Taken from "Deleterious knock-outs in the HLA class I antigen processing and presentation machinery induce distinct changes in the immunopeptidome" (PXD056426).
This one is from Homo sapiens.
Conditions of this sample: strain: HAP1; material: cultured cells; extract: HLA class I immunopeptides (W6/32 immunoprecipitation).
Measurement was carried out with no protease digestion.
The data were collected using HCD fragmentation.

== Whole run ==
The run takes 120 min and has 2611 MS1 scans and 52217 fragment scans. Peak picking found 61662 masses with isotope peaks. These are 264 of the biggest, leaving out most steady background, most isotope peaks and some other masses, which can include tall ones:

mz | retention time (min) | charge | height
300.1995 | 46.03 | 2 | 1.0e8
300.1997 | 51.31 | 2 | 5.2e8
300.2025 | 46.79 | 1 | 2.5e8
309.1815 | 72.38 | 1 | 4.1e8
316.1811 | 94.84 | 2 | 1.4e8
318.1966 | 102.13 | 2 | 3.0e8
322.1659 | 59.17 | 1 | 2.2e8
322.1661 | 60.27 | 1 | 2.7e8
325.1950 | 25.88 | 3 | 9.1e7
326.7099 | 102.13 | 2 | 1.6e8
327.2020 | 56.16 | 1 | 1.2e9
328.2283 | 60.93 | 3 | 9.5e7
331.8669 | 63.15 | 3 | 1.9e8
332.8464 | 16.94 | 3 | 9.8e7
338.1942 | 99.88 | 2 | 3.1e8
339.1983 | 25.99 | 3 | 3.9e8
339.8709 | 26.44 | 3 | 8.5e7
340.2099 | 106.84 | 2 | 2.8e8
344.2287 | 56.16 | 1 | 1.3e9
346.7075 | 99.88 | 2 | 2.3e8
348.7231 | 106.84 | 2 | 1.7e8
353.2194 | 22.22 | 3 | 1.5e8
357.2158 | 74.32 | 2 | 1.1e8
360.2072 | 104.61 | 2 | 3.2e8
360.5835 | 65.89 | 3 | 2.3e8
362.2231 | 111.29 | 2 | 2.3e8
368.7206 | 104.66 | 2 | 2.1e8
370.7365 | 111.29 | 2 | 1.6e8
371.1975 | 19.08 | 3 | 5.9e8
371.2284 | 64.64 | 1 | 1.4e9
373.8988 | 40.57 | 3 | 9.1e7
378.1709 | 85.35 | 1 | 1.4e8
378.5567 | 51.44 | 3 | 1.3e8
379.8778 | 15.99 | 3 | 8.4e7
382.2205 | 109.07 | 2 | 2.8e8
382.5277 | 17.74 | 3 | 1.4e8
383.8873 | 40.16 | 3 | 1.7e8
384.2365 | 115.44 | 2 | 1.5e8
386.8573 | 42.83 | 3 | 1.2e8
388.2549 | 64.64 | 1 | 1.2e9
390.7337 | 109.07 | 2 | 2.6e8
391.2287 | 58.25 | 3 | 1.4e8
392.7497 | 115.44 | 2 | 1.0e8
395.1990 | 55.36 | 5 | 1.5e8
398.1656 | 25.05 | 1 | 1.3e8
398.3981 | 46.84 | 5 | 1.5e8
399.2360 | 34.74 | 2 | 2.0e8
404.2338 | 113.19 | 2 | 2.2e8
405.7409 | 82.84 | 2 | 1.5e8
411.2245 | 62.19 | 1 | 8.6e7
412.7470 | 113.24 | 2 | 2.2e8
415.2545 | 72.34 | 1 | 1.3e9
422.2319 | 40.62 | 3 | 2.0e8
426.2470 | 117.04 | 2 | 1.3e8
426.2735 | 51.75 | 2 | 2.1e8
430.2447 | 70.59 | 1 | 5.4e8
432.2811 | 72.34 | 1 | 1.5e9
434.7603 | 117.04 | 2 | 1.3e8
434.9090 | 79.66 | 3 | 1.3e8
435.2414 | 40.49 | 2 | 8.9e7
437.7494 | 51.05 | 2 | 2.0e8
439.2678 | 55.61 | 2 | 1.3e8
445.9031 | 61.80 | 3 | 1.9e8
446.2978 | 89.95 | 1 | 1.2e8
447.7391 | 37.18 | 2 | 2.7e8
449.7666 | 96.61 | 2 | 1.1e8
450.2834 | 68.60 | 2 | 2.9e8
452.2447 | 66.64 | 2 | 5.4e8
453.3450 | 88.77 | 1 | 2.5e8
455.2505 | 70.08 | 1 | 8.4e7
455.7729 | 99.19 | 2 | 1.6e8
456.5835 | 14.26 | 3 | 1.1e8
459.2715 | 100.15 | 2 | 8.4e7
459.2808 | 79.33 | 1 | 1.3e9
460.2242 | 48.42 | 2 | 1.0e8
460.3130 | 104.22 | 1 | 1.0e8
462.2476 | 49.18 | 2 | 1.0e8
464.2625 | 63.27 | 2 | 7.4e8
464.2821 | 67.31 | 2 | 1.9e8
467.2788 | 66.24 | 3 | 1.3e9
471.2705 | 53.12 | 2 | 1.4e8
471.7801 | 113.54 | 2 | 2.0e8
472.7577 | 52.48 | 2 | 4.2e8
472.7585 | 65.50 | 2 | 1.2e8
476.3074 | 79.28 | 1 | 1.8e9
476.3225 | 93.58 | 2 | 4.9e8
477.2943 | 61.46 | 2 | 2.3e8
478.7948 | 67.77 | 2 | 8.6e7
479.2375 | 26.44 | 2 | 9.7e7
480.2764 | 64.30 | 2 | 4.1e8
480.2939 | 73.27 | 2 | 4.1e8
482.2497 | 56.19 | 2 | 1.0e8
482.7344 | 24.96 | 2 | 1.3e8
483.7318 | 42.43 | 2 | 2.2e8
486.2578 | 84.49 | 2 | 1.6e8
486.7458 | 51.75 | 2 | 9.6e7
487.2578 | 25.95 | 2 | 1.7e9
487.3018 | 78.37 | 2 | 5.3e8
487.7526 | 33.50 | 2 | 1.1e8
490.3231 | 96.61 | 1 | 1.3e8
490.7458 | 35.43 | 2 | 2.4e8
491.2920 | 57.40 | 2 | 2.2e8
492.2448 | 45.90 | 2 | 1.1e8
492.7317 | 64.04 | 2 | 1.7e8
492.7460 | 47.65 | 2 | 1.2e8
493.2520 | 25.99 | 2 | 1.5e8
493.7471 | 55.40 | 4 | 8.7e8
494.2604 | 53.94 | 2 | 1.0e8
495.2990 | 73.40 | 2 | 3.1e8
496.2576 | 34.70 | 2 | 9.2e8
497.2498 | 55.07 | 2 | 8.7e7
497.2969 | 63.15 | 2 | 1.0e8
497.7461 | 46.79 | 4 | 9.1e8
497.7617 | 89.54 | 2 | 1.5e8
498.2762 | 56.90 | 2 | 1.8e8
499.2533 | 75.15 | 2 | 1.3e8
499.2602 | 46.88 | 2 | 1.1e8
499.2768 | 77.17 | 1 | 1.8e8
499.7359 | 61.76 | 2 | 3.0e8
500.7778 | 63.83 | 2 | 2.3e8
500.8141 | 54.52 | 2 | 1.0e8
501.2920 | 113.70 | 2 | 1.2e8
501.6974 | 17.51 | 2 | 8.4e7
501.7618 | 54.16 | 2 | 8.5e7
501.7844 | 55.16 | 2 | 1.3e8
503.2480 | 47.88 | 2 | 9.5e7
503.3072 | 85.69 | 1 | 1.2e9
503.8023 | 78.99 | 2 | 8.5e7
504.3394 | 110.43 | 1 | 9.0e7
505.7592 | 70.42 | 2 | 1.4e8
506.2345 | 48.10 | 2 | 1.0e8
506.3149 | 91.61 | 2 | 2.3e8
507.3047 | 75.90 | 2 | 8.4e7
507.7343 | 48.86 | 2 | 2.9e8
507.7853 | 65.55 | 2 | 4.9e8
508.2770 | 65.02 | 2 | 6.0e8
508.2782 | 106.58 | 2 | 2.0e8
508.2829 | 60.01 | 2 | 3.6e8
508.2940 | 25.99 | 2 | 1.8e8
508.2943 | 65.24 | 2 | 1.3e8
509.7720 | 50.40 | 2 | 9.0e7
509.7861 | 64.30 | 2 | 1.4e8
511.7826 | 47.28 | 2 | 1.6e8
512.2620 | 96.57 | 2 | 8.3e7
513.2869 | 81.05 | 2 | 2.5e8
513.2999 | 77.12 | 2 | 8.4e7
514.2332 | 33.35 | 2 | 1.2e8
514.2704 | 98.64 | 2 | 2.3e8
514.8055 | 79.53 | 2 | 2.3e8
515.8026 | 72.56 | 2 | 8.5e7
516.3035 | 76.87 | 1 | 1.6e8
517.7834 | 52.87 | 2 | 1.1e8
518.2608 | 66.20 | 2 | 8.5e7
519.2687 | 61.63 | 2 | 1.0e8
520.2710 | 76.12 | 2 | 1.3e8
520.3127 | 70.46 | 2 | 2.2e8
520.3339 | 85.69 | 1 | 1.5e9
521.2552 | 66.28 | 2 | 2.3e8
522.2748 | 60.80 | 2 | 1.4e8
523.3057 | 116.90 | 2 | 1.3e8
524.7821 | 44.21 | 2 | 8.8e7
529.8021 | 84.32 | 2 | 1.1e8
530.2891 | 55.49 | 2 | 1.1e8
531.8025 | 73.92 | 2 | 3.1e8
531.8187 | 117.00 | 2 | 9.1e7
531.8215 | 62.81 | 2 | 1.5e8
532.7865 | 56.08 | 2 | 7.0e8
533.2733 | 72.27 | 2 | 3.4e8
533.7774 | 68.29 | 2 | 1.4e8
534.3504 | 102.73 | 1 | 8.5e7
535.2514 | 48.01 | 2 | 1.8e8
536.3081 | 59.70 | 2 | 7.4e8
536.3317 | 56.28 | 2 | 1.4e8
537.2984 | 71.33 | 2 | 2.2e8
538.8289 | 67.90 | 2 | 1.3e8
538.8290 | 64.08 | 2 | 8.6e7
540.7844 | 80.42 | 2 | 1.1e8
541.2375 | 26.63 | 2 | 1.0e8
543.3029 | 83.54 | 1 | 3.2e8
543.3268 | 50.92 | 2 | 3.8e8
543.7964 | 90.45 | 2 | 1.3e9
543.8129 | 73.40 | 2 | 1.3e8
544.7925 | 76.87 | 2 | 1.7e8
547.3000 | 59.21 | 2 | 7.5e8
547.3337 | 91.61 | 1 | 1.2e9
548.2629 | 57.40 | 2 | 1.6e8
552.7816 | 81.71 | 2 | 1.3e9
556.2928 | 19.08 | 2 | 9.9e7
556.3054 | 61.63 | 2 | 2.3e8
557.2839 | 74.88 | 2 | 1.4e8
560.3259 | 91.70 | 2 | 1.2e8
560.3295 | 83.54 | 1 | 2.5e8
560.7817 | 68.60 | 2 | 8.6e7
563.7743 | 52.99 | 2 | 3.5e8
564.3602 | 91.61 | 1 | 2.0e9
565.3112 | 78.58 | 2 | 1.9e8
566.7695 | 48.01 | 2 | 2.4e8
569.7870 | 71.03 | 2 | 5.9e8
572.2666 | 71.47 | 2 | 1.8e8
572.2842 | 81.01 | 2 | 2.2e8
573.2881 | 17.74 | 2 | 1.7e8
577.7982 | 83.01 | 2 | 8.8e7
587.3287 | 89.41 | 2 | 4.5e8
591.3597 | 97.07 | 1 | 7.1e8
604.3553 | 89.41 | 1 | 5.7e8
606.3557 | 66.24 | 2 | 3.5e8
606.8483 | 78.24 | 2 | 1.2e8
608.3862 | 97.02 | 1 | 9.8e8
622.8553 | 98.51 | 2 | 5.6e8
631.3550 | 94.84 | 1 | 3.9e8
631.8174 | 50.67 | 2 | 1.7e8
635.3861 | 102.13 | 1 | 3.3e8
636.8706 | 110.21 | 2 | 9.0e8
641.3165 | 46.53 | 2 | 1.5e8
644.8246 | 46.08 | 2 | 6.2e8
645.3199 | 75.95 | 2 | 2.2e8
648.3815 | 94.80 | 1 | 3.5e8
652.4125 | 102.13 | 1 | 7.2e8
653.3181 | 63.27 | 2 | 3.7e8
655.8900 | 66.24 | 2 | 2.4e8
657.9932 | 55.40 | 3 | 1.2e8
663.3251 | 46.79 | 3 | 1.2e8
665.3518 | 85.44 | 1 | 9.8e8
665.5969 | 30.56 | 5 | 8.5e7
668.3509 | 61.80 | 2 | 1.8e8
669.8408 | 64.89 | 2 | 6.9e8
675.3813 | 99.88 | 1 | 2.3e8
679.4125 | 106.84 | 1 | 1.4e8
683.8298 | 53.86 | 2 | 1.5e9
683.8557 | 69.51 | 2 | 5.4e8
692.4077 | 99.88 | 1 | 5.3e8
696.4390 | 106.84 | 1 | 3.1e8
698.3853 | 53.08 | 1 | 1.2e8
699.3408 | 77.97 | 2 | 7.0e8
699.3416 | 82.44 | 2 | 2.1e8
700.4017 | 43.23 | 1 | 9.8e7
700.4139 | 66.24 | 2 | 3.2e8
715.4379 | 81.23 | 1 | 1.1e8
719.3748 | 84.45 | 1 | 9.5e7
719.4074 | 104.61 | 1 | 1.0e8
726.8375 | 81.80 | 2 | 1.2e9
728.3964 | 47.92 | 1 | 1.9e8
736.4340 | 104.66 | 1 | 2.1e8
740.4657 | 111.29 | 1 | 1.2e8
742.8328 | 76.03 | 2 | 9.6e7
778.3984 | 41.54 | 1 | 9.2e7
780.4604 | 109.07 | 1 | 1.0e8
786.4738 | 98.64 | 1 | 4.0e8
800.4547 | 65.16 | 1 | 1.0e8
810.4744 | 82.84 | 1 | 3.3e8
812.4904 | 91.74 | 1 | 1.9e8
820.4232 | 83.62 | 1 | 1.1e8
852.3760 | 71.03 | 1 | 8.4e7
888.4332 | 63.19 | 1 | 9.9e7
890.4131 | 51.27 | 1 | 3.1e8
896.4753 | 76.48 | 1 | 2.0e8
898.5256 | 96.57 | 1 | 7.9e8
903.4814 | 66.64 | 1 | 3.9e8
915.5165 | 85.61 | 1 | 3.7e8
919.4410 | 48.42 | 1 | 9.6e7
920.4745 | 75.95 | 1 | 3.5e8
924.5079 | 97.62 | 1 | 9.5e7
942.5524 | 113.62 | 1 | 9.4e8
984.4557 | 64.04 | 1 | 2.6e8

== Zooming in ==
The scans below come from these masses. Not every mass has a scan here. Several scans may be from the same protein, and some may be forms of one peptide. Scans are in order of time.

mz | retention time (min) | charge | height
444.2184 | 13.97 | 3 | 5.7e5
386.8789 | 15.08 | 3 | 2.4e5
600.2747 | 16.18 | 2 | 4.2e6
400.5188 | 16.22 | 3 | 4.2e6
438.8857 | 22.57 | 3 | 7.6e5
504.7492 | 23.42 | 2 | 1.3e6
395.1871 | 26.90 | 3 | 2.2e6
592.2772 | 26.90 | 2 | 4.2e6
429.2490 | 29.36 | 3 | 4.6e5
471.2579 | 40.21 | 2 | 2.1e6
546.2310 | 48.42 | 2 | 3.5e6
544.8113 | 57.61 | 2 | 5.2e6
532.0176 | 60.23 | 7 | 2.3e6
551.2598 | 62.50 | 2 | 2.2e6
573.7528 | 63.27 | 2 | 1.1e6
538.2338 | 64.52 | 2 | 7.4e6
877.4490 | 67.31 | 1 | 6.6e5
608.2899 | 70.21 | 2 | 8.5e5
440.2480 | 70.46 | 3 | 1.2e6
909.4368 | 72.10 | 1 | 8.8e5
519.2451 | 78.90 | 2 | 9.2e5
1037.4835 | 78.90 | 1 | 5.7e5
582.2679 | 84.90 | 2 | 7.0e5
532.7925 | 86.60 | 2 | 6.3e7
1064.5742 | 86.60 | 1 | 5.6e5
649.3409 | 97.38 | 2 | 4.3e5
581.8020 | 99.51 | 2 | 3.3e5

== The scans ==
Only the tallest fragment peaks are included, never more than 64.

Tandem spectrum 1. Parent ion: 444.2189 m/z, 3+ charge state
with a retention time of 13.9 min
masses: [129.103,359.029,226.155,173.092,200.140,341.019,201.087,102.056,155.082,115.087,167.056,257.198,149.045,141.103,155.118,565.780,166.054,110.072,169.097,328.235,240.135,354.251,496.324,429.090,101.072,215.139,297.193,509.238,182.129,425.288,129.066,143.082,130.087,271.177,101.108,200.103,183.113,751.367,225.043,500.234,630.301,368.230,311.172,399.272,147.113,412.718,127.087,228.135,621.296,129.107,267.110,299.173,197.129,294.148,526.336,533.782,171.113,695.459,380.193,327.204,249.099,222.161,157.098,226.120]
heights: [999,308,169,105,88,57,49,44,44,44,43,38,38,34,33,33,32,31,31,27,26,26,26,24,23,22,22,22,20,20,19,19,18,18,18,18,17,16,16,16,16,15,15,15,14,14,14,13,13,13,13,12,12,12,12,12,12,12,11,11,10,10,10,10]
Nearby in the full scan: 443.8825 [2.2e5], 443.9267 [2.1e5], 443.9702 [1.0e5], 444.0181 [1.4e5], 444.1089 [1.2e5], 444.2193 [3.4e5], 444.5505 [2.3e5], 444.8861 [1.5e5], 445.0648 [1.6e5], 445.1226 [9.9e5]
Likeliest peptide: AEIEHAEKEKM(ox) - good
Source protein: T-complex protein 1 subunit beta (CCT2, P78371)
Matched peaks: 101.108 [imm. K], 102.056 [imm. E], 110.072 [imm. H], 166.054 [y1], 173.092 [a2], 201.087 [b2], 294.148 [y2], 500.234 [y8-H2O++], 509.238 [y8++], 533.782 [y9-CH4SO++], 565.780 [y9++], 621.296 [y10-H2O++], 630.301 [y10++], 751.367 [y6]

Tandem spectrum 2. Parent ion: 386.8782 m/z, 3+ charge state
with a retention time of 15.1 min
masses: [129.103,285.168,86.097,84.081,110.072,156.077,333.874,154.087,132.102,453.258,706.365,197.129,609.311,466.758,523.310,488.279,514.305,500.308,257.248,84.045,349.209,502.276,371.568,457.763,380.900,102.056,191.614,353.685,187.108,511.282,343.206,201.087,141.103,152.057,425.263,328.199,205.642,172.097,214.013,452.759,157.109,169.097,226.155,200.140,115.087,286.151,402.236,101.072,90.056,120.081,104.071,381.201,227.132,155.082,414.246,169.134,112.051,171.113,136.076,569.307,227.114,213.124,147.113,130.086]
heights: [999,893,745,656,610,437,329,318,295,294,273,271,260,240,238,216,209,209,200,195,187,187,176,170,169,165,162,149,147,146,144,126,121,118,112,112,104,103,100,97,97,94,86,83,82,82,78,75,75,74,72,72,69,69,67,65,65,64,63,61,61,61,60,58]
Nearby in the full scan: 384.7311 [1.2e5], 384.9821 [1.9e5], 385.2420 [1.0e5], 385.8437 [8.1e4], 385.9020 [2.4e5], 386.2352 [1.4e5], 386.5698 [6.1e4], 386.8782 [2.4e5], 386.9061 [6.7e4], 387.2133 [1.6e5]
Likeliest peptide: RQPAPPREAH - firm
Source protein: Large ribosomal subunit protein eL21 (RPL21, P46778)
Matched peaks: 84.045 [imm. E-H2O], 101.072 [imm. Q], 102.056 [imm. E], 110.072 [imm. H], 156.077 [y1], 191.614 [b3++], 227.114 [y2], 227.132 [b4++], 285.168 [b2], 353.685 [y6++], 381.201 [prec-NH3+++], 402.236 [b7++], 425.263 [a4], 453.258 [b4], 466.758 [b8++], 502.276 [b9++], 609.311 [y5], 706.365 [y6]

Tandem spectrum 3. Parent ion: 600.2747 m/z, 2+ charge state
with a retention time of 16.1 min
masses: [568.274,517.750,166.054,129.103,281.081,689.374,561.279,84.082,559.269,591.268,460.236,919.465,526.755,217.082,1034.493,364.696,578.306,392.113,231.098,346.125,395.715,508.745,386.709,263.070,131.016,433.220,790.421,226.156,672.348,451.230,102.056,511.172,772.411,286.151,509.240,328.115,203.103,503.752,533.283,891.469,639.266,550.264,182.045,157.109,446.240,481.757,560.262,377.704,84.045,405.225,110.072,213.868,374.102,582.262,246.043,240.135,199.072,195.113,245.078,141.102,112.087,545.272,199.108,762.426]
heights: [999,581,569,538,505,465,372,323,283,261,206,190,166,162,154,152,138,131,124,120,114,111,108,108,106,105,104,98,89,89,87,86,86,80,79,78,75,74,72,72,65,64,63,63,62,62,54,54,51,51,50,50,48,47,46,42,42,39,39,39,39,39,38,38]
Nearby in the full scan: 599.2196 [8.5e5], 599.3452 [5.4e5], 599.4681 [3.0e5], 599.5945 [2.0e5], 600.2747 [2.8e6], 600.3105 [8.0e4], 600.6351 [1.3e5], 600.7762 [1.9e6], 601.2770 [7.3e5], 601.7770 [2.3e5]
Likeliest peptide: REFQKTEDM(ox) - firm
Source protein: DISP complex protein LRCH3 (LRCH3, Q96II8)
Matched peaks: 84.045 [imm. E-H2O], 84.082 [imm. K-NH3], 102.056 [imm. E], 112.087 [imm. R-NH3], 166.054 [y1], 203.103 [internal-TE-CO], 217.082 [y2-CH4SO], 231.098 [internal-TE], 245.078 [internal-ED], 263.070 [y2-H2O], 281.081 [y2], 286.151 [b2], 346.125 [y3-CH4SO], 386.709 [b6-H2O++], 392.113 [y3-H2O], 395.715 [b6++], 405.225 [a3], 433.220 [b3], 451.230 [b7-H2O++], 460.236 [b7++], 508.745 [b8-H2O++], 509.240 [b8-NH3++], 511.172 [y4], 517.750 [b8++], 533.283 [a4], 561.279 [b4], 568.274 [prec-CH4SO++], 591.268 [prec-H2O++], 639.266 [y5], 672.348 [b5-NH3], 689.374 [b5], 762.426 [a6], 772.411 [b6-H2O], 790.421 [b6], 891.469 [a7], 919.465 [b7], 1034.493 [b8]

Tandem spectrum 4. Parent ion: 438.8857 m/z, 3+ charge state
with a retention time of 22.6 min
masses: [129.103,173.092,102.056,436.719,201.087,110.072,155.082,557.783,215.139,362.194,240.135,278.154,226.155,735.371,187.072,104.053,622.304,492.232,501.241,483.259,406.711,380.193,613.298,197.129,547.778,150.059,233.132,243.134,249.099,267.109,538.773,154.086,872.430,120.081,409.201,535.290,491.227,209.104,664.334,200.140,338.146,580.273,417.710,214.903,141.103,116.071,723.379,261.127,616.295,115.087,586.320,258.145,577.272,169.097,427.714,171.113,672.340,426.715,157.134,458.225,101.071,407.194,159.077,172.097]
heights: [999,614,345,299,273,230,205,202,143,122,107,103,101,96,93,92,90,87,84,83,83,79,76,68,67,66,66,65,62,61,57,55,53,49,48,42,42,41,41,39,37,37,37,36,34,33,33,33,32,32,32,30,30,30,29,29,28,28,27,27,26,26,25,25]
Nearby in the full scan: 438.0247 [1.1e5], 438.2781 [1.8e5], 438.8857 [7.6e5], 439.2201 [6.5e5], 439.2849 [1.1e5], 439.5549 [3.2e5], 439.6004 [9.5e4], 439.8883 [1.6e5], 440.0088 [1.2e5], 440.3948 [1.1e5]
Compared with scan 1, the neutral mass is about 16.00 Da lighter. The peaks in common include scan 1's b2. Shifted by that mass, divided by the ion's charge: that scan's y1 to 150.059, y2 to 278.154, y6 to 735.371, y8++ to 501.241, y9++ to 557.783.
Likeliest peptide: AEIEHAEKEKM - firm
Source protein: T-complex protein 1 subunit beta (CCT2, P78371)
Matched peaks: 102.056 [imm. E], 104.053 [imm. M], 110.072 [imm. H], 150.059 [y1], 173.092 [a2], 201.087 [b2], 209.104 [internal-HA], 215.139 [internal-EI-CO], 240.135 [internal-EK-H2O], 243.134 [internal-EI], 249.099 [internal-EH-H2O], 258.145 [internal-EK], 261.127 [y2-NH3], 267.109 [internal-EH], 278.154 [y2], 338.146 [internal-EHA], 380.193 [internal-IEH], 407.194 [y3], 427.714 [y7-H2O++], 436.719 [y7++], 458.225 [internal-AEKE], 492.232 [y8-H2O++], 501.241 [y8++], 535.290 [y4], 557.783 [y9++], 580.273 [b5], 613.298 [y10-H2O++], 622.304 [y10++], 664.334 [y5], 735.371 [y6], 872.430 [y7]

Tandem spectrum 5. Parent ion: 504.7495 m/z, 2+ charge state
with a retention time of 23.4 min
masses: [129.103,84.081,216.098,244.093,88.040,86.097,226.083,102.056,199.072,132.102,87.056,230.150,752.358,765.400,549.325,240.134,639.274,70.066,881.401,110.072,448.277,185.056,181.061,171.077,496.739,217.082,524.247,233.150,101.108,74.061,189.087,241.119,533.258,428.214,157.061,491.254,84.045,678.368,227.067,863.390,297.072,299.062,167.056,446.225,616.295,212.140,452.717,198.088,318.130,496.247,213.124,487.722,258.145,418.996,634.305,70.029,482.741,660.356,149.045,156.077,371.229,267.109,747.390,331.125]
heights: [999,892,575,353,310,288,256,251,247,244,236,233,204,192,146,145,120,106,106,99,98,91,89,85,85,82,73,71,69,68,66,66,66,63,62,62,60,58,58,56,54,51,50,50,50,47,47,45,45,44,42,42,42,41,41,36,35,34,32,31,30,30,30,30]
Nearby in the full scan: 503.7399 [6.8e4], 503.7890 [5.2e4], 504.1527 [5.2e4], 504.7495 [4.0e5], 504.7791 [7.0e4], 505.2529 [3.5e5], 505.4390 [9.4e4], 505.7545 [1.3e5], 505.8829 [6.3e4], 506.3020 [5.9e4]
Likeliest peptide: NESETKSTL - firm
Source protein: Kinesin-1 heavy chain (KIF5B, P33176)
Matched peaks: 74.061 [imm. T], 84.045 [imm. E-H2O], 84.081 [imm. K-NH3], 86.097 [imm. L/I], 87.056 [a1], 101.108 [imm. K], 102.056 [imm. E], 132.102 [y1], 216.098 [a2], 226.083 [b2-H2O], 227.067 [b2-NH3], 233.150 [y2], 244.093 [b2], 318.130 [internal-SET], 331.125 [b3], 446.225 [internal-SETK], 448.277 [y4], 549.325 [y5], 660.356 [y6-H2O], 678.368 [y6], 747.390 [y7-H2O], 765.400 [y7]

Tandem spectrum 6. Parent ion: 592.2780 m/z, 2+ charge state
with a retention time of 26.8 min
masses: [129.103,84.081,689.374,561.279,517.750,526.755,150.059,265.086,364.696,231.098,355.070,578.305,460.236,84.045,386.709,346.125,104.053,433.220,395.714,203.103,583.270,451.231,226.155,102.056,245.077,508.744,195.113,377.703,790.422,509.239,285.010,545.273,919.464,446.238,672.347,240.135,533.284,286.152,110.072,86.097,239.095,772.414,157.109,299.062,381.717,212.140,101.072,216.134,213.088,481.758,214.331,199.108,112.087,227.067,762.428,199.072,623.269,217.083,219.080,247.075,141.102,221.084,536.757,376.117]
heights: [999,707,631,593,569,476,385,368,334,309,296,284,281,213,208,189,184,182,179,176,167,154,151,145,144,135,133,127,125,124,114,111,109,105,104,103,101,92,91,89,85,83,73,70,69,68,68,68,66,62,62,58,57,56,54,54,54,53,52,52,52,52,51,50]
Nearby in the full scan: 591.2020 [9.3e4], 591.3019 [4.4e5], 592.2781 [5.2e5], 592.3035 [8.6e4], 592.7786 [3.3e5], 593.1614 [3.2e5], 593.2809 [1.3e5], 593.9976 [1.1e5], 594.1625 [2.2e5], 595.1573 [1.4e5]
Compared with scan 3, the neutral mass is about 15.99 Da lighter. Shared peaks include that scan's b3, b4, b5, b6, b6++, b7, b7++ and b8++. Shifted by that mass: that scan's y1 to 150.059, y2 to 265.086, y5 to 623.269.
Likeliest peptide: REFQKTEDM - firm
Source protein: DISP complex protein LRCH3 (LRCH3, Q96II8)
Matched peaks: 84.045 [imm. E-H2O], 84.081 [imm. K-NH3], 101.072 [imm. Q], 102.056 [imm. E], 104.053 [imm. M], 112.087 [imm. R-NH3], 150.059 [y1], 203.103 [internal-TE-CO], 213.088 [internal-TE-H2O], 217.083 [internal-ED-CO], 227.067 [internal-ED-H2O], 231.098 [internal-TE], 245.077 [internal-ED], 247.075 [y2-H2O], 265.086 [y2], 286.152 [b2], 346.125 [internal-TED], 376.117 [y3-H2O], 386.709 [b6-H2O++], 395.714 [b6++], 433.220 [b3], 451.231 [b7-H2O++], 460.236 [b7++], 508.744 [b8-H2O++], 509.239 [b8-NH3++], 517.750 [b8++], 533.284 [a4], 561.279 [b4], 583.270 [prec-H2O++], 623.269 [y5], 672.347 [b5-NH3], 689.374 [b5], 762.428 [a6], 772.414 [b6-H2O], 790.422 [b6], 919.464 [b7]

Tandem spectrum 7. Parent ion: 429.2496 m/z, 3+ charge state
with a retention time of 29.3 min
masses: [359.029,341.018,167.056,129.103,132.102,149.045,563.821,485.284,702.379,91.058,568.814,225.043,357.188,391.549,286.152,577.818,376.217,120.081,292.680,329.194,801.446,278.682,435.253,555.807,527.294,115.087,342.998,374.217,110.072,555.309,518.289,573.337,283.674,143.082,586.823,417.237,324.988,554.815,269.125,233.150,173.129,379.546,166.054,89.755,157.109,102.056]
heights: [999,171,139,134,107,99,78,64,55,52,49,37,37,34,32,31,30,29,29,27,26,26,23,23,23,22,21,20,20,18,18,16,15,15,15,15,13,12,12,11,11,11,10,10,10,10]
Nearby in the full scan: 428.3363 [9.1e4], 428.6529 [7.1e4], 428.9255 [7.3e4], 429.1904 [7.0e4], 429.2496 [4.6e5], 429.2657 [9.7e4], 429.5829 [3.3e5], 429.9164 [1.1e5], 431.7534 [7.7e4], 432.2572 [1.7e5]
Likeliest peptide: REAKVERPSTL - firm
Source protein: Uncharacterized protein C1orf198 (C1orf198, Q9H425)
Matched peaks: 102.056 [imm. E], 132.102 [y1], 233.150 [y2], 269.125 [b2-NH3], 283.674 [b5-H2O++], 286.152 [b2], 292.680 [b5++], 329.194 [a3], 357.188 [b3], 417.237 [y4], 435.253 [b7++], 485.284 [b4], 518.289 [b9-H2O++], 527.294 [b9++], 568.814 [b10-H2O++], 573.337 [y5], 577.818 [b10++], 702.379 [y6], 801.446 [y7]

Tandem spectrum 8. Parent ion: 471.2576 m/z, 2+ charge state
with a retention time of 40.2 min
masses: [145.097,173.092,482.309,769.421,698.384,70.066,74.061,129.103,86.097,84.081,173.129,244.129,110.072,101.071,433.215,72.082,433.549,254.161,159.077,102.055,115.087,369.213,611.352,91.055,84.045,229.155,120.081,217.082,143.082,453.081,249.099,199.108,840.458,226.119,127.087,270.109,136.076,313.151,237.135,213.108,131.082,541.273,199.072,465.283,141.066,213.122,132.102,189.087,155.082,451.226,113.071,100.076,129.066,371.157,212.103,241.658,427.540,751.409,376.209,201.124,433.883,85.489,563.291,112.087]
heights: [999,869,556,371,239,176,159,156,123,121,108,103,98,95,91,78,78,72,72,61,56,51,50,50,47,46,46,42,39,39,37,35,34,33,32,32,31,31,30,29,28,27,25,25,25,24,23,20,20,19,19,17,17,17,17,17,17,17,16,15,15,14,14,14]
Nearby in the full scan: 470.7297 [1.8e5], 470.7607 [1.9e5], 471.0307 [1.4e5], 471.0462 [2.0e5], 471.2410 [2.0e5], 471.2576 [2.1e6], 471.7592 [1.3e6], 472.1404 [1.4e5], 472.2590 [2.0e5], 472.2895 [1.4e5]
Likeliest peptide: TAASEPRPL - firm
Source protein: Uncharacterized protein C1orf198 (C1orf198, Q9H425)
Matched peaks: 70.066 [imm. P], 74.061 [a1], 84.045 [imm. E-H2O], 86.097 [imm. L/I], 102.055 [imm. E], 112.087 [imm. R-NH3], 115.087 [internal-AA-CO], 131.082 [internal-AS-CO], 132.102 [y1], 141.066 [internal-AS-H2O], 143.082 [internal-AA], 145.097 [a2], 155.082 [b2-H2O], 159.077 [internal-AS], 173.092 [b2], 189.087 [internal-SE-CO], 199.072 [internal-SE-H2O], 217.082 [internal-SE], 226.119 [b3-H2O], 229.155 [y2], 241.658 [y4++], 244.129 [b3], 254.161 [internal-PR], 313.151 [b4-H2O], 376.209 [y7-H2O++], 465.283 [y4-NH3], 482.309 [y4], 611.352 [y5], 698.384 [y6], 751.409 [y7-H2O], 769.421 [y7], 840.458 [y8]

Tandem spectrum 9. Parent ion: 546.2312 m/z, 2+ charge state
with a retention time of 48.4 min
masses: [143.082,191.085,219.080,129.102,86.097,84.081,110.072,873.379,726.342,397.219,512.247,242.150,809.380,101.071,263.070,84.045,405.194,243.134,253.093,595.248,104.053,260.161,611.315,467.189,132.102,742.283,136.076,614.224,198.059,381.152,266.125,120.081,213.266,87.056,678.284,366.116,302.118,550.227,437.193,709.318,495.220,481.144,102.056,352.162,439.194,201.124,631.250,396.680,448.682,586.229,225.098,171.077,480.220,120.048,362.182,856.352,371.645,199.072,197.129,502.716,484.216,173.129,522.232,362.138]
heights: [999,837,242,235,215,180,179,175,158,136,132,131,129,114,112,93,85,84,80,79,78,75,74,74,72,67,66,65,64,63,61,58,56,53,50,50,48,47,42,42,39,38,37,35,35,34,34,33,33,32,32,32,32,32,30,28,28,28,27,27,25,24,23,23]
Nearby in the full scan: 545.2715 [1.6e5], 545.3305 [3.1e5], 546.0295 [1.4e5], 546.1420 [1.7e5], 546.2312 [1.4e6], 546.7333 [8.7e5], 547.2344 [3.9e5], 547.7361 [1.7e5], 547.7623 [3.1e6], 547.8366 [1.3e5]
Likeliest peptide: SMM(ox)DVDHQI - firm
Source protein: T-complex protein 1 subunit epsilon (CCT5, P48643)
Matched peaks: 84.045 [imm. Q-NH3], 86.097 [imm. L/I], 101.071 [imm. Q], 104.053 [imm. M], 110.072 [imm. H], 132.102 [y1], 191.085 [a2], 219.080 [b2], 225.098 [internal-DH-CO], 242.150 [y2-H2O], 243.134 [y2-NH3], 253.093 [internal-DH], 260.161 [y2], 263.070 [internal-M(ox)D], 266.125 [internal-HQ], 302.118 [b3-CH4SO], 352.162 [internal-VDH], 362.138 [internal-M(ox)DV], 366.116 [b3], 381.152 [internal-DHQ], 397.219 [y3], 405.194 [y7-CH4SO++], 437.193 [y7++], 467.189 [internal-DVDH], 480.220 [internal-VDHQ], 481.144 [b4], 495.220 [y4-NH3], 502.716 [y8++], 512.247 [y4], 611.315 [y5], 709.318 [y6-NH3], 726.342 [y6], 809.380 [y7-CH4SO], 856.352 [y7-NH3], 873.379 [y7]

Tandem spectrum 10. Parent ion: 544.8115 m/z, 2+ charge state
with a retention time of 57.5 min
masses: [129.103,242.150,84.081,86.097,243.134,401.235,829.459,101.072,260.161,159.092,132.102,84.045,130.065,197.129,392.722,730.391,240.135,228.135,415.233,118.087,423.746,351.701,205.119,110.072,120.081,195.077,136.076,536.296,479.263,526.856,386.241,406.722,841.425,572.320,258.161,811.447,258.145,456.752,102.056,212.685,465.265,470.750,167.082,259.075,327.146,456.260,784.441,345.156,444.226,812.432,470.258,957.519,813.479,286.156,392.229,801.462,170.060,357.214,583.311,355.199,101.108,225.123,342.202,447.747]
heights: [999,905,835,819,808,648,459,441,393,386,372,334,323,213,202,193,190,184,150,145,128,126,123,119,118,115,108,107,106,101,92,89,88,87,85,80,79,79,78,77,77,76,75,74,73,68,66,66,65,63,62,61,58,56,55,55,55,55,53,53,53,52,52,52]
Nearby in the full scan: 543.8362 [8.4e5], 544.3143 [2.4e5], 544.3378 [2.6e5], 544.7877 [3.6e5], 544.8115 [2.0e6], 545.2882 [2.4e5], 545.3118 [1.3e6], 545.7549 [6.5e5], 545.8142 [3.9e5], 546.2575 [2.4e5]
Likeliest peptide: KEKGTWVQL - firm
Source protein: Large ribosomal subunit protein eL21 (RPL21, P46778)
Matched peaks: 84.045 [imm. E-H2O], 84.081 [imm. K-NH3], 86.097 [imm. L/I], 101.072 [imm. Q], 101.108 [a1], 102.056 [imm. E], 132.102 [y1], 159.092 [imm. W], 240.135 [b2-H2O], 242.150 [y2-H2O], 243.134 [y2-NH3], 258.145 [b2], 260.161 [y2], 327.146 [internal-GTW-H2O], 342.202 [y3-NH3], 345.156 [internal-GTW], 386.241 [b3], 406.722 [b7-NH3++], 415.233 [b7++], 444.226 [internal-GTWV], 470.258 [b8-H2O++], 470.750 [b8-NH3++], 479.263 [b8++], 536.296 [prec-NH3++], 730.391 [b6], 801.462 [a7], 811.447 [b7-H2O], 812.432 [b7-NH3], 829.459 [b7], 957.519 [b8]

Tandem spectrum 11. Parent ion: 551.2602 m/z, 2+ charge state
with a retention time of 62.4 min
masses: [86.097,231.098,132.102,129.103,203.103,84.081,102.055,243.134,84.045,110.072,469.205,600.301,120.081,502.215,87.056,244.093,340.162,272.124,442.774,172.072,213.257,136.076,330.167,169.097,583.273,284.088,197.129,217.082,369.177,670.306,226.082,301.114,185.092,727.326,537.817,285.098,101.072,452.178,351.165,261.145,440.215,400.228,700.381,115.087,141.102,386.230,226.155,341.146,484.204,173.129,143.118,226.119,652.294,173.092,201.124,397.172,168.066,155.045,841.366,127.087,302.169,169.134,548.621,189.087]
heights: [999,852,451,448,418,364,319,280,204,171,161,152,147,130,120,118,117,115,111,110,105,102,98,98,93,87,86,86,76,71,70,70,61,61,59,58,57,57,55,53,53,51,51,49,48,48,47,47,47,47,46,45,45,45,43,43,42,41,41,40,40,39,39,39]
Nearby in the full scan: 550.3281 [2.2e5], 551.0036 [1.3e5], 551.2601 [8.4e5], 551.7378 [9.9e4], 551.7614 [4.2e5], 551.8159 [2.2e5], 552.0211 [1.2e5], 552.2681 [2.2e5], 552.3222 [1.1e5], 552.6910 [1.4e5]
Likeliest peptide: TEVGDPAGNEL - firm
Source protein: tRNA-dihydrouridine(47) synthase [NAD(P)(+)]-like (DUS3L, Q96G46)
Matched peaks: 84.045 [imm. E-H2O], 86.097 [imm. L/I], 87.056 [imm. N], 102.055 [imm. E], 132.102 [y1], 141.102 [internal-PA-CO], 169.097 [internal-PA], 172.072 [internal-GN], 203.103 [a2], 226.082 [internal-NE-H2O], 226.119 [internal-PAG], 231.098 [b2], 243.134 [y2-H2O], 244.093 [internal-NE], 261.145 [y2], 272.124 [internal-VGD], 301.114 [internal-GNE], 302.169 [a3], 330.167 [b3], 340.162 [internal-PAGN], 341.146 [internal-GDPA], 369.177 [b4-H2O], 469.205 [internal-PAGNE], 484.204 [b5-H2O], 502.215 [b5], 583.273 [y6-NH3], 600.301 [y6], 652.294 [b7-H2O], 670.306 [b7], 727.326 [b8], 841.366 [b9]

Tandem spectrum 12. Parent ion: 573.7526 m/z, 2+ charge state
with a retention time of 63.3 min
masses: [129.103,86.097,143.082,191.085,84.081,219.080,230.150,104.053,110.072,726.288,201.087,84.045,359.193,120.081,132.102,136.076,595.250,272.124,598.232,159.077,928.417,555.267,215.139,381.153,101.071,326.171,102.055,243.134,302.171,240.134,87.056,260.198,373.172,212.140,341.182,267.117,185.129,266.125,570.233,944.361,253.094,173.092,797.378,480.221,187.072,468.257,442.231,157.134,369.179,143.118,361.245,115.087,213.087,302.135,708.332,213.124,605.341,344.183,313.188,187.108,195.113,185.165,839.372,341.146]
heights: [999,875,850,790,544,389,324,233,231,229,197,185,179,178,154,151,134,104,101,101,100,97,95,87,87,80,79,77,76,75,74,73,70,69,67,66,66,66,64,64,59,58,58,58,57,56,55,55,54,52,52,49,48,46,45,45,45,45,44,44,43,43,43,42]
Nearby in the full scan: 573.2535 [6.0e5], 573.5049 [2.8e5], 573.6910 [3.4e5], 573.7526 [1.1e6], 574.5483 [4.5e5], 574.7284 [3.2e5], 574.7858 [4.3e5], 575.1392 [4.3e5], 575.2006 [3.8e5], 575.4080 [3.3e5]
Likeliest peptide: SMMDVDHQIA - good
Source protein: T-complex protein 1 subunit epsilon (CCT5, P48643)
Matched peaks: 84.045 [imm. Q-NH3], 86.097 [imm. L/I], 101.071 [imm. Q], 104.053 [imm. M], 110.072 [imm. H], 185.129 [y2-H2O], 191.085 [a2], 219.080 [b2], 313.188 [y3-H2O], 381.153 [internal-DHQ], 468.257 [y4], 480.221 [internal-VDHQ], 797.378 [y7], 928.417 [y8], 944.361 [b8]

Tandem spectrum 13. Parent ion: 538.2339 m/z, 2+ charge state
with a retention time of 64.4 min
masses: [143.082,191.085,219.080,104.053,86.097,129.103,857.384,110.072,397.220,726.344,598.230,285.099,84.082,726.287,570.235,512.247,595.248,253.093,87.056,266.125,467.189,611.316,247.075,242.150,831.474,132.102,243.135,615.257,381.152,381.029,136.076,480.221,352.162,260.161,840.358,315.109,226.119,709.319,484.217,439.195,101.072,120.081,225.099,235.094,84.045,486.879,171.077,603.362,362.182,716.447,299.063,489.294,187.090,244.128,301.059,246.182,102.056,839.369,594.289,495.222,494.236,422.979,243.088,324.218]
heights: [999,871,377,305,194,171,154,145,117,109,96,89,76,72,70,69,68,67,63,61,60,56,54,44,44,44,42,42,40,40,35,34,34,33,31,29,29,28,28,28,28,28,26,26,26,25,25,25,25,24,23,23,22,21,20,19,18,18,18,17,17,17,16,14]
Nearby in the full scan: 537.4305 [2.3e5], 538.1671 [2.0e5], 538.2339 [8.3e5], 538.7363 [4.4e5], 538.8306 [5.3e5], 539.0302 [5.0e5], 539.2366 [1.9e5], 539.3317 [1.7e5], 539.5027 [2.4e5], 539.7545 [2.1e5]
Against scan 9, this peptide measures about 15.99 Da lighter. Recurring here: that scan's b2, y1, y2, y3, y4, y5 and y6. Moved by the same mass: scan 9's y7 to 857.384.
Likeliest peptide: SMMDVDHQI - firm
Source protein: T-complex protein 1 subunit epsilon (CCT5, P48643)
Matched peaks: 84.045 [imm. Q-NH3], 86.097 [imm. L/I], 101.072 [imm. Q], 104.053 [imm. M], 110.072 [imm. H], 132.102 [y1], 191.085 [a2], 219.080 [b2], 225.099 [internal-DH-CO], 242.150 [y2-H2O], 243.135 [y2-NH3], 247.075 [internal-MD], 253.093 [internal-DH], 260.161 [y2], 266.125 [internal-HQ], 352.162 [internal-VDH], 381.152 [internal-DHQ], 397.220 [y3], 467.189 [internal-DVDH], 480.221 [internal-VDHQ], 494.236 [y4-H2O], 495.222 [y4-NH3], 512.247 [y4], 594.289 [y5-NH3], 611.316 [y5], 709.319 [y6-NH3], 726.344 [y6], 839.369 [y7-H2O], 840.358 [y7-NH3], 857.384 [y7]

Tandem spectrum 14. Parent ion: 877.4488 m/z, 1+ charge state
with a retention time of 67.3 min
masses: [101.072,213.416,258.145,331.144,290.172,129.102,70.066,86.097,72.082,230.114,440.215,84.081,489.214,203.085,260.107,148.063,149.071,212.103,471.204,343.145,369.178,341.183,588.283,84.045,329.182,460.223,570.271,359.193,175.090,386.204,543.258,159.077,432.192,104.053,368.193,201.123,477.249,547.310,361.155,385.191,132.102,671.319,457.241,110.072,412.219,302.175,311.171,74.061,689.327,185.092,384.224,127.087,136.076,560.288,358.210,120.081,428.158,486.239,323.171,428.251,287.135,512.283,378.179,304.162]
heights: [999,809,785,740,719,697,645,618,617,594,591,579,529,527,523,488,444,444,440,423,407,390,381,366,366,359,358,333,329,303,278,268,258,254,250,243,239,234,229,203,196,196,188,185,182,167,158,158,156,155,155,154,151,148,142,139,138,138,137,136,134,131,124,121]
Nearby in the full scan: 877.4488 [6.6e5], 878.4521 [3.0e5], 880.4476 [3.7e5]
Likeliest peptide: AMQTGVTGI - good
Source protein: tRNA-dihydrouridine(47) synthase [NAD(P)(+)]-like (DUS3L, Q96G46)
Matched peaks: 72.082 [imm. V], 74.061 [imm. T], 84.045 [imm. Q-NH3], 86.097 [imm. L/I], 101.072 [imm. Q], 104.053 [imm. M], 132.102 [y1], 175.090 [a2], 203.085 [b2], 258.145 [internal-TGV], 287.135 [internal-QTG], 290.172 [y3], 331.144 [b3], 343.145 [internal-MQT-H2O], 359.193 [internal-TGVT], 361.155 [internal-MQT], 386.204 [internal-QTGV], 428.251 [y5-H2O], 432.192 [b4], 471.204 [b5-H2O], 489.214 [b5], 547.310 [y6], 560.288 [a6], 570.271 [b6-H2O], 588.283 [b6], 671.319 [b7-H2O], 689.327 [b7]

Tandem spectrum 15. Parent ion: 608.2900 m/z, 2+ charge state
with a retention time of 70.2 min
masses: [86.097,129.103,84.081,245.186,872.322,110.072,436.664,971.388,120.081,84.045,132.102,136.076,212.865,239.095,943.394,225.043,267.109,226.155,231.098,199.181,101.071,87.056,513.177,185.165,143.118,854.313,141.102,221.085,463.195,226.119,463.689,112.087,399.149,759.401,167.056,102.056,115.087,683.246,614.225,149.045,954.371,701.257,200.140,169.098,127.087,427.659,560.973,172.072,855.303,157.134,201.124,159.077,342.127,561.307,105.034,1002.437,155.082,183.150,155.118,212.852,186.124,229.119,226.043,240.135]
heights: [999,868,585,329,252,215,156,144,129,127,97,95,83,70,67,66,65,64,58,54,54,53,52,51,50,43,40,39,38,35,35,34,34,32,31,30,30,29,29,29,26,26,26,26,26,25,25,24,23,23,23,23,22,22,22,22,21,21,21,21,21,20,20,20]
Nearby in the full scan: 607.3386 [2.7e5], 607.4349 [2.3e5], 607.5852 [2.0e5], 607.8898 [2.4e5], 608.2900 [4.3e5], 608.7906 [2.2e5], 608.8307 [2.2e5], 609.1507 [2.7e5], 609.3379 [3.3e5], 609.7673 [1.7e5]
Likeliest peptide: HEMDTSNGVLL - firm
Source protein: Coronin-1C (CORO1C, Q9ULV4)
Matched peaks: 84.045 [imm. E-H2O], 86.097 [imm. L/I], 87.056 [imm. N], 102.056 [imm. E], 110.072 [imm. H], 132.102 [y1], 172.072 [internal-NG], 245.186 [y2], 267.109 [b2], 342.127 [b6-H2O++], 399.149 [b7-H2O++], 427.659 [b8-H2O++], 436.664 [b8++], 513.177 [b4], 614.225 [b5], 683.246 [b6-H2O], 701.257 [b6], 854.313 [b8-H2O], 855.303 [b8-NH3], 872.322 [b8], 943.394 [a9], 954.371 [b9-NH3], 971.388 [b9]

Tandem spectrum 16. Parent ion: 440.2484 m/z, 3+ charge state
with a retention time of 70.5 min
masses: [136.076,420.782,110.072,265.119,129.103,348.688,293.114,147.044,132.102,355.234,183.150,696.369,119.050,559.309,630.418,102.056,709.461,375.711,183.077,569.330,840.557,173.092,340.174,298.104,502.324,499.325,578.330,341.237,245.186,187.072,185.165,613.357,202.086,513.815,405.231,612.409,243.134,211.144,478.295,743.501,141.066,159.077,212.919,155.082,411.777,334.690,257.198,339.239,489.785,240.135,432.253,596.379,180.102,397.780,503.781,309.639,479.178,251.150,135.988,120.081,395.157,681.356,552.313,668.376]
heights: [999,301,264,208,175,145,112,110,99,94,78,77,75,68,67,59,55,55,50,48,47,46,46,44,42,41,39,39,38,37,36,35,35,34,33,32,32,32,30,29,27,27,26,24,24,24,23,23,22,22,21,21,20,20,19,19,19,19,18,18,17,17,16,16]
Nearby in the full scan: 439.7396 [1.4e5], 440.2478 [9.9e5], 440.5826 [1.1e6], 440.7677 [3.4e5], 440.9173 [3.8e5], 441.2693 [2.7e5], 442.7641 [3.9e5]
Likeliest peptide: YEADPLKKELL - firm
Source protein: Glutathione S-transferase C-terminal domain-containing protein (GSTCD, Q8NEC7)
Matched peaks: 102.056 [imm. E], 132.102 [y1], 136.076 [imm. Y], 159.077 [internal-AD-CO], 183.150 [internal-PL-CO], 187.072 [internal-AD], 211.144 [internal-PL], 243.134 [internal-EL], 245.186 [y2], 257.198 [internal-KK], 265.119 [a2], 293.114 [b2], 339.239 [internal-PLK], 411.777 [y7-H2O++], 420.782 [y7++], 478.295 [y8++], 479.178 [b4], 499.325 [internal-LKKE], 502.324 [y4], 513.815 [y9++], 569.330 [y10-H2O++], 578.330 [y10++], 596.379 [internal-PLKKE], 612.409 [y5-H2O], 630.418 [y5], 709.461 [internal-PLKKEL], 743.501 [y6], 840.557 [y7]

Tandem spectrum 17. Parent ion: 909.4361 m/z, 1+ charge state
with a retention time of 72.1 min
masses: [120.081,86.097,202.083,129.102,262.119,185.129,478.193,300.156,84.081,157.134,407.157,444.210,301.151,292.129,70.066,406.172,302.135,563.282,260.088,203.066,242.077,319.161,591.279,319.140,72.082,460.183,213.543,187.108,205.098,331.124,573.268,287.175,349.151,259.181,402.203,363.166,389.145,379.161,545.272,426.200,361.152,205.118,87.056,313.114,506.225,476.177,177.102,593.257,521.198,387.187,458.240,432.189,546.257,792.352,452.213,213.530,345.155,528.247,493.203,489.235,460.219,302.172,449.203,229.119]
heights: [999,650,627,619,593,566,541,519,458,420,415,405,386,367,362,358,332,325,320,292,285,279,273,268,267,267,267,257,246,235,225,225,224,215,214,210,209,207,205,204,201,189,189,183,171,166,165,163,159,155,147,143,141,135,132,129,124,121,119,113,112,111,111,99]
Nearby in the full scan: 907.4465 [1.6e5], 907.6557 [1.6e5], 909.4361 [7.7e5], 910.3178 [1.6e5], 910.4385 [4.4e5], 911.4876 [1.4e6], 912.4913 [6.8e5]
Likeliest peptide: ALDSGFNSV - firm
Source protein: DISP complex protein LRCH3 (LRCH3, Q96II8)
Matched peaks: 72.082 [imm. V], 86.097 [imm. L/I], 87.056 [imm. N], 120.081 [imm. F], 157.134 [a2], 185.129 [b2], 187.108 [y2-H2O], 205.118 [y2], 242.077 [internal-DSG-H2O], 260.088 [internal-DSG], 292.129 [internal-SGF], 300.156 [b3], 301.151 [y3-H2O], 319.140 [internal-GFN], 319.161 [y3], 349.151 [internal-FNS], 387.187 [b4], 406.172 [internal-SGFN], 407.157 [internal-DSGF], 426.200 [b5-H2O], 444.210 [b5], 449.203 [y4-NH3], 506.225 [y5-NH3], 563.282 [a6], 573.268 [b6-H2O], 591.279 [b6], 593.257 [y6-NH3], 792.352 [b8]

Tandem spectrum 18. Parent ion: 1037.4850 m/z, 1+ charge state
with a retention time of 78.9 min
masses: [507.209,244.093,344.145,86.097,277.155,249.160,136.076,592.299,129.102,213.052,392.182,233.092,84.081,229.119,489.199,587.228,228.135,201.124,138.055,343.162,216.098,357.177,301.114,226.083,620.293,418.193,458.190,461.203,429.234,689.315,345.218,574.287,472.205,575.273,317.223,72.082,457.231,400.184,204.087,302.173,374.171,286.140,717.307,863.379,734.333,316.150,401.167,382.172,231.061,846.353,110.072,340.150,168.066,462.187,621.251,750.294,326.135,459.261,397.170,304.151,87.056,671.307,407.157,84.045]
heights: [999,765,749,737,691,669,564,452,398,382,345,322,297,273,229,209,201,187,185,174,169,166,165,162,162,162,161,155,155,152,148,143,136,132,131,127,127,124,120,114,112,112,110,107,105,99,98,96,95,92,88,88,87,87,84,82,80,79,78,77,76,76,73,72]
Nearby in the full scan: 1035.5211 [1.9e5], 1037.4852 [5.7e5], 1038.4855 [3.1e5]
Likeliest peptide: YLDDLNEGV - firm
Source protein: WASH complex subunit 5 (WASHC5, Q12768)
Matched peaks: 72.082 [imm. V], 84.045 [imm. E-H2O], 86.097 [imm. L/I], 87.056 [imm. N], 136.076 [imm. Y], 249.160 [a2], 277.155 [b2], 286.140 [y3-H2O], 301.114 [internal-NEG], 304.151 [y3], 343.162 [internal-DLN], 344.145 [internal-LDD], 357.177 [internal-LNE], 392.182 [b3], 400.184 [y4-H2O], 401.167 [y4-NH3], 418.193 [y4], 457.231 [internal-LDDL], 458.190 [internal-DDLN], 472.205 [internal-DLNE], 489.199 [b4-H2O], 507.209 [b4], 592.299 [a5], 620.293 [b5], 717.307 [b6-NH3], 734.333 [b6], 846.353 [b7-NH3], 863.379 [b7]

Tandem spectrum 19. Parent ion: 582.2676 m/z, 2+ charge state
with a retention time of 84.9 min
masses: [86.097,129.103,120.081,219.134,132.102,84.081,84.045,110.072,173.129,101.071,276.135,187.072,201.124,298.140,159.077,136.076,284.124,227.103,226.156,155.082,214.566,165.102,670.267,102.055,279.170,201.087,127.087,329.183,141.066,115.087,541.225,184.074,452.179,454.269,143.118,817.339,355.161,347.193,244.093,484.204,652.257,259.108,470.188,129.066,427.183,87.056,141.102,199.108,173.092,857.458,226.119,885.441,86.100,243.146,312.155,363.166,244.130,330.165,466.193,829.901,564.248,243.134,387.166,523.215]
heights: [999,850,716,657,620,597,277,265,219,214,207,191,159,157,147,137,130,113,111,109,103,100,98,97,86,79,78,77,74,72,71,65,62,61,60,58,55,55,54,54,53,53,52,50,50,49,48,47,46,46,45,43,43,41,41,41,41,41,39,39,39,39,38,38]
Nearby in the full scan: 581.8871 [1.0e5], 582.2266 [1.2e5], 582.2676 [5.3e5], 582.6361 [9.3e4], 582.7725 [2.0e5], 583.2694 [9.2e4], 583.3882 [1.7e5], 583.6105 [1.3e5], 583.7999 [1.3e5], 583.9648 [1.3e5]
Likeliest peptide: GEGPEAEFQSL - firm
Source protein: Uncharacterized protein C1orf198 (C1orf198, Q9H425)
Matched peaks: 84.045 [imm. E-H2O], 86.097 [imm. L/I], 101.071 [imm. Q], 102.055 [imm. E], 120.081 [imm. F], 127.087 [internal-GP-CO], 132.102 [y1], 155.082 [internal-GP], 159.077 [a2], 173.092 [internal-EA-CO], 187.072 [b2], 199.108 [internal-PE-CO], 201.087 [internal-EA], 201.124 [y2-H2O], 219.134 [y2], 227.103 [internal-PE], 244.093 [b3], 276.135 [internal-FQ], 284.124 [internal-EGP], 298.140 [internal-PEA], 329.183 [y3-H2O], 330.165 [y3-NH3], 347.193 [y3], 355.161 [internal-GPEA], 363.166 [internal-FQS], 427.183 [internal-PEAE], 452.179 [b5-H2O], 470.188 [b5], 523.215 [b6-H2O], 541.225 [b6], 652.257 [b7-H2O], 670.267 [b7], 817.339 [b8]

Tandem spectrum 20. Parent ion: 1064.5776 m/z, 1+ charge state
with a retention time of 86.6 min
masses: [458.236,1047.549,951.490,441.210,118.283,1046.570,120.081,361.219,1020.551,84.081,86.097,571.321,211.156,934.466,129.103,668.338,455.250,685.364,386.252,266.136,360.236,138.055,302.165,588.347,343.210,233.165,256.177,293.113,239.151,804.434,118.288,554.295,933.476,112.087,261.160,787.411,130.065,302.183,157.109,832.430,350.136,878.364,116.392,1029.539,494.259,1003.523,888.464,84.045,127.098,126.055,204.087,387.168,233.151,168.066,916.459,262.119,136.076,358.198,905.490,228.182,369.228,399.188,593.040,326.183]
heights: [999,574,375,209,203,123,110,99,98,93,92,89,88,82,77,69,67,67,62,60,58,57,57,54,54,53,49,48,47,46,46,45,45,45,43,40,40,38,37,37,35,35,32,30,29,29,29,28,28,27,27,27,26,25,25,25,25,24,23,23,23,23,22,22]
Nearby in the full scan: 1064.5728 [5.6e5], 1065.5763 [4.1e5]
Likeliest peptide: RVSDINFTL - firm
Source protein: Serine/threonine-protein phosphatase 6 regulatory subunit 3 (PPP6R3, Q5H9R7)
Matched peaks: 86.097 [imm. L/I], 112.087 [imm. R-NH3], 120.081 [imm. F], 228.182 [a2], 233.151 [y2], 256.177 [b2], 262.119 [internal-NF], 343.210 [b3], 441.210 [b4-NH3], 458.236 [b4], 494.259 [y4], 554.295 [b5-NH3], 571.321 [b5], 668.338 [b6-NH3], 685.364 [b6], 804.434 [a7], 832.430 [b7], 905.490 [a8], 916.459 [b8-NH3], 933.476 [b8], 1046.570 [prec-H2O], 1047.549 [prec-NH3]

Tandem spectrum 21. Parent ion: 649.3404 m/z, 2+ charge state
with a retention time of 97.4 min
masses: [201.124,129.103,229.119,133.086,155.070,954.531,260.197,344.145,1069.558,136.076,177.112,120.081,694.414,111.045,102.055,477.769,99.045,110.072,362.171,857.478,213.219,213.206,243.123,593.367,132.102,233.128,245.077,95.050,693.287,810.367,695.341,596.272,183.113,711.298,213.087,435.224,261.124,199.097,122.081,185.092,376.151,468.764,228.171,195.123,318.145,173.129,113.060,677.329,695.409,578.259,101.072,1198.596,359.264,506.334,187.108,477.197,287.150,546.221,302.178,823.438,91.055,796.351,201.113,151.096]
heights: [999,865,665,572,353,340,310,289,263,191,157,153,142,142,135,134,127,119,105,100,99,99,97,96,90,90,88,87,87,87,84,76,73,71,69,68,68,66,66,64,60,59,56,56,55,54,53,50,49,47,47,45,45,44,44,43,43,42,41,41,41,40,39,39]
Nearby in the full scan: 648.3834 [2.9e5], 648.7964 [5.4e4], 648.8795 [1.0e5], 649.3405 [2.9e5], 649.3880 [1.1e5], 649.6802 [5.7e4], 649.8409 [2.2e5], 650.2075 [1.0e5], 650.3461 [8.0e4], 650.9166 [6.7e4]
Likeliest peptide: VEDPYTSFVKL - firm
Source protein: Cofilin-2 (CFL2, Q9Y281)
Matched peaks: 102.055 [imm. E], 120.081 [imm. F], 132.102 [y1], 136.076 [imm. Y], 185.092 [internal-DP-CO], 201.124 [a2], 213.087 [internal-DP], 228.171 [internal-VK], 229.119 [b2], 233.128 [internal-PY-CO], 245.077 [internal-ED], 260.197 [y2], 261.124 [internal-PY], 344.145 [b3], 359.264 [y3], 362.171 [internal-PYT], 376.151 [internal-DPY], 435.224 [internal-TSFV], 468.764 [y8-H2O++], 477.197 [internal-DPYT], 477.769 [y8++], 506.334 [y4], 593.367 [y5], 596.272 [internal-PYTSF], 694.414 [y6], 695.341 [internal-PYTSFV], 857.478 [y7], 954.531 [y8], 1069.558 [y9], 1198.596 [y10]

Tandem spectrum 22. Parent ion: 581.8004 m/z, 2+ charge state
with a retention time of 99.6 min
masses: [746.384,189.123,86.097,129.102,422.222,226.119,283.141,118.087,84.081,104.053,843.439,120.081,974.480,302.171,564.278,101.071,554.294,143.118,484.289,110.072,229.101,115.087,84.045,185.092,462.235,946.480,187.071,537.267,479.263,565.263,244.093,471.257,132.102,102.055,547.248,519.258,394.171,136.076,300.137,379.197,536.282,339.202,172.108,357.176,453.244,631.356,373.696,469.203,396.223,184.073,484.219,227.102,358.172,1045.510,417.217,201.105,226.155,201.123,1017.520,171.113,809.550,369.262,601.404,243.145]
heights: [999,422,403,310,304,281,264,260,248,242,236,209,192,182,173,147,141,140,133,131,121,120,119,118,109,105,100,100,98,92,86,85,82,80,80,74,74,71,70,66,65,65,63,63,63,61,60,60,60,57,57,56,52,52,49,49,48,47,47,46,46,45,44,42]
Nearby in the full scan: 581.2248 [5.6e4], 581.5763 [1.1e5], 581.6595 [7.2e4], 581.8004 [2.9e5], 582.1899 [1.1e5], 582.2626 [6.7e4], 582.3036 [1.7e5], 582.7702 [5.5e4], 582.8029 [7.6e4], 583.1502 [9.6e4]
Likeliest peptide: RVLDFDPMAV - firm
Source protein: ATP-dependent DNA helicase PIF1 (PIF1, Q9H611)
Matched peaks: 86.097 [imm. L/I], 104.053 [imm. M], 118.087 [y1], 120.081 [imm. F], 171.113 [y2-H2O], 189.123 [y2], 201.105 [internal-PM-CO], 229.101 [internal-PM], 300.137 [internal-PMA], 369.262 [b3], 373.696 [b6++], 417.217 [y4], 422.222 [b7++], 484.289 [b4], 631.356 [b5], 746.384 [b6], 843.439 [b7], 946.480 [a8], 974.480 [b8], 1017.520 [a9], 1045.510 [b9]

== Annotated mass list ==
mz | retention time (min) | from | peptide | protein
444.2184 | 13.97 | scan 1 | AEIEHAEKEKM(ox) | CCT2
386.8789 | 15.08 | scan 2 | RQPAPPREAH | RPL21
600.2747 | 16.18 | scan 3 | REFQKTEDM(ox) | LRCH3
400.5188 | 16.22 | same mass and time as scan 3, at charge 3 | REFQKTEDM(ox) | LRCH3
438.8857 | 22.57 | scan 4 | AEIEHAEKEKM | CCT2
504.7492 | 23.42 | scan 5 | NESETKSTL | KIF5B
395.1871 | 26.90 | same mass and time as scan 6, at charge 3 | REFQKTEDM | LRCH3
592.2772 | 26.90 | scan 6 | REFQKTEDM | LRCH3
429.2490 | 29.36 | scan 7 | REAKVERPSTL | C1orf198
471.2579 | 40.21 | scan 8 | TAASEPRPL | C1orf198
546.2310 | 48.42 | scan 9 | SMM(ox)DVDHQI | CCT5
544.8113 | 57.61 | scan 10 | KEKGTWVQL | RPL21
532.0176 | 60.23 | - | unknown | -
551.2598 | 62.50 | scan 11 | TEVGDPAGNEL | DUS3L
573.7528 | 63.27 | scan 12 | SMMDVDHQIA | CCT5
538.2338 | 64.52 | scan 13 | SMMDVDHQI | CCT5
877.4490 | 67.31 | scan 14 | AMQTGVTGI | DUS3L
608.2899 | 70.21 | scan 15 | HEMDTSNGVLL | CORO1C
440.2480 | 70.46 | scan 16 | YEADPLKKELL | GSTCD
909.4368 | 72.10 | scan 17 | ALDSGFNSV | LRCH3
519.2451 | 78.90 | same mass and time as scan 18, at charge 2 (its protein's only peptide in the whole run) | YLDDLNEGV | WASHC5 (rests on one peptide)
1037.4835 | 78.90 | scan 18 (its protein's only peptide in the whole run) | YLDDLNEGV | WASHC5 (rests on one peptide)
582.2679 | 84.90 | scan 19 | GEGPEAEFQSL | C1orf198
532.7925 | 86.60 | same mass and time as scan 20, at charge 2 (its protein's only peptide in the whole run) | RVSDINFTL | PPP6R3 (rests on one peptide)
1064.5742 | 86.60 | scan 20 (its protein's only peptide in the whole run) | RVSDINFTL | PPP6R3 (rests on one peptide)
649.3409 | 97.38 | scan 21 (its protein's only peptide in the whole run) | VEDPYTSFVKL | CFL2 (rests on one peptide)
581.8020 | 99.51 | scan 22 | RVLDFDPMAV | PIF1

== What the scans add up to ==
- Scans 2 and 10: 2 peptides of Large ribosomal subunit protein eL21 (RPL21, P46778). These scans cover residues 120-128 and 130-139 of its 160 residues.
- Scans 3, 6 and 17: 2 peptides of DISP complex protein LRCH3 (LRCH3, Q96II8). These scans cover residues 308-316 and 427-435 of its 777 residues.
- Scans 7, 8 and 19: 3 peptides of Uncharacterized protein C1orf198 (C1orf198, Q9H425). These scans cover residues 147-155, 200-210 and 238-248 of its 327 residues.
- Scans 9, 12 and 13: 2 peptides of T-complex protein 1 subunit epsilon (CCT5, P48643). These scans cover residues 79-88 of its 541 residues.
- Scans 11 and 14: 2 peptides of tRNA-dihydrouridine(47) synthase [NAD(P)(+)]-like (DUS3L, Q96G46). These scans cover residues 57-67 and 509-517 of its 650 residues.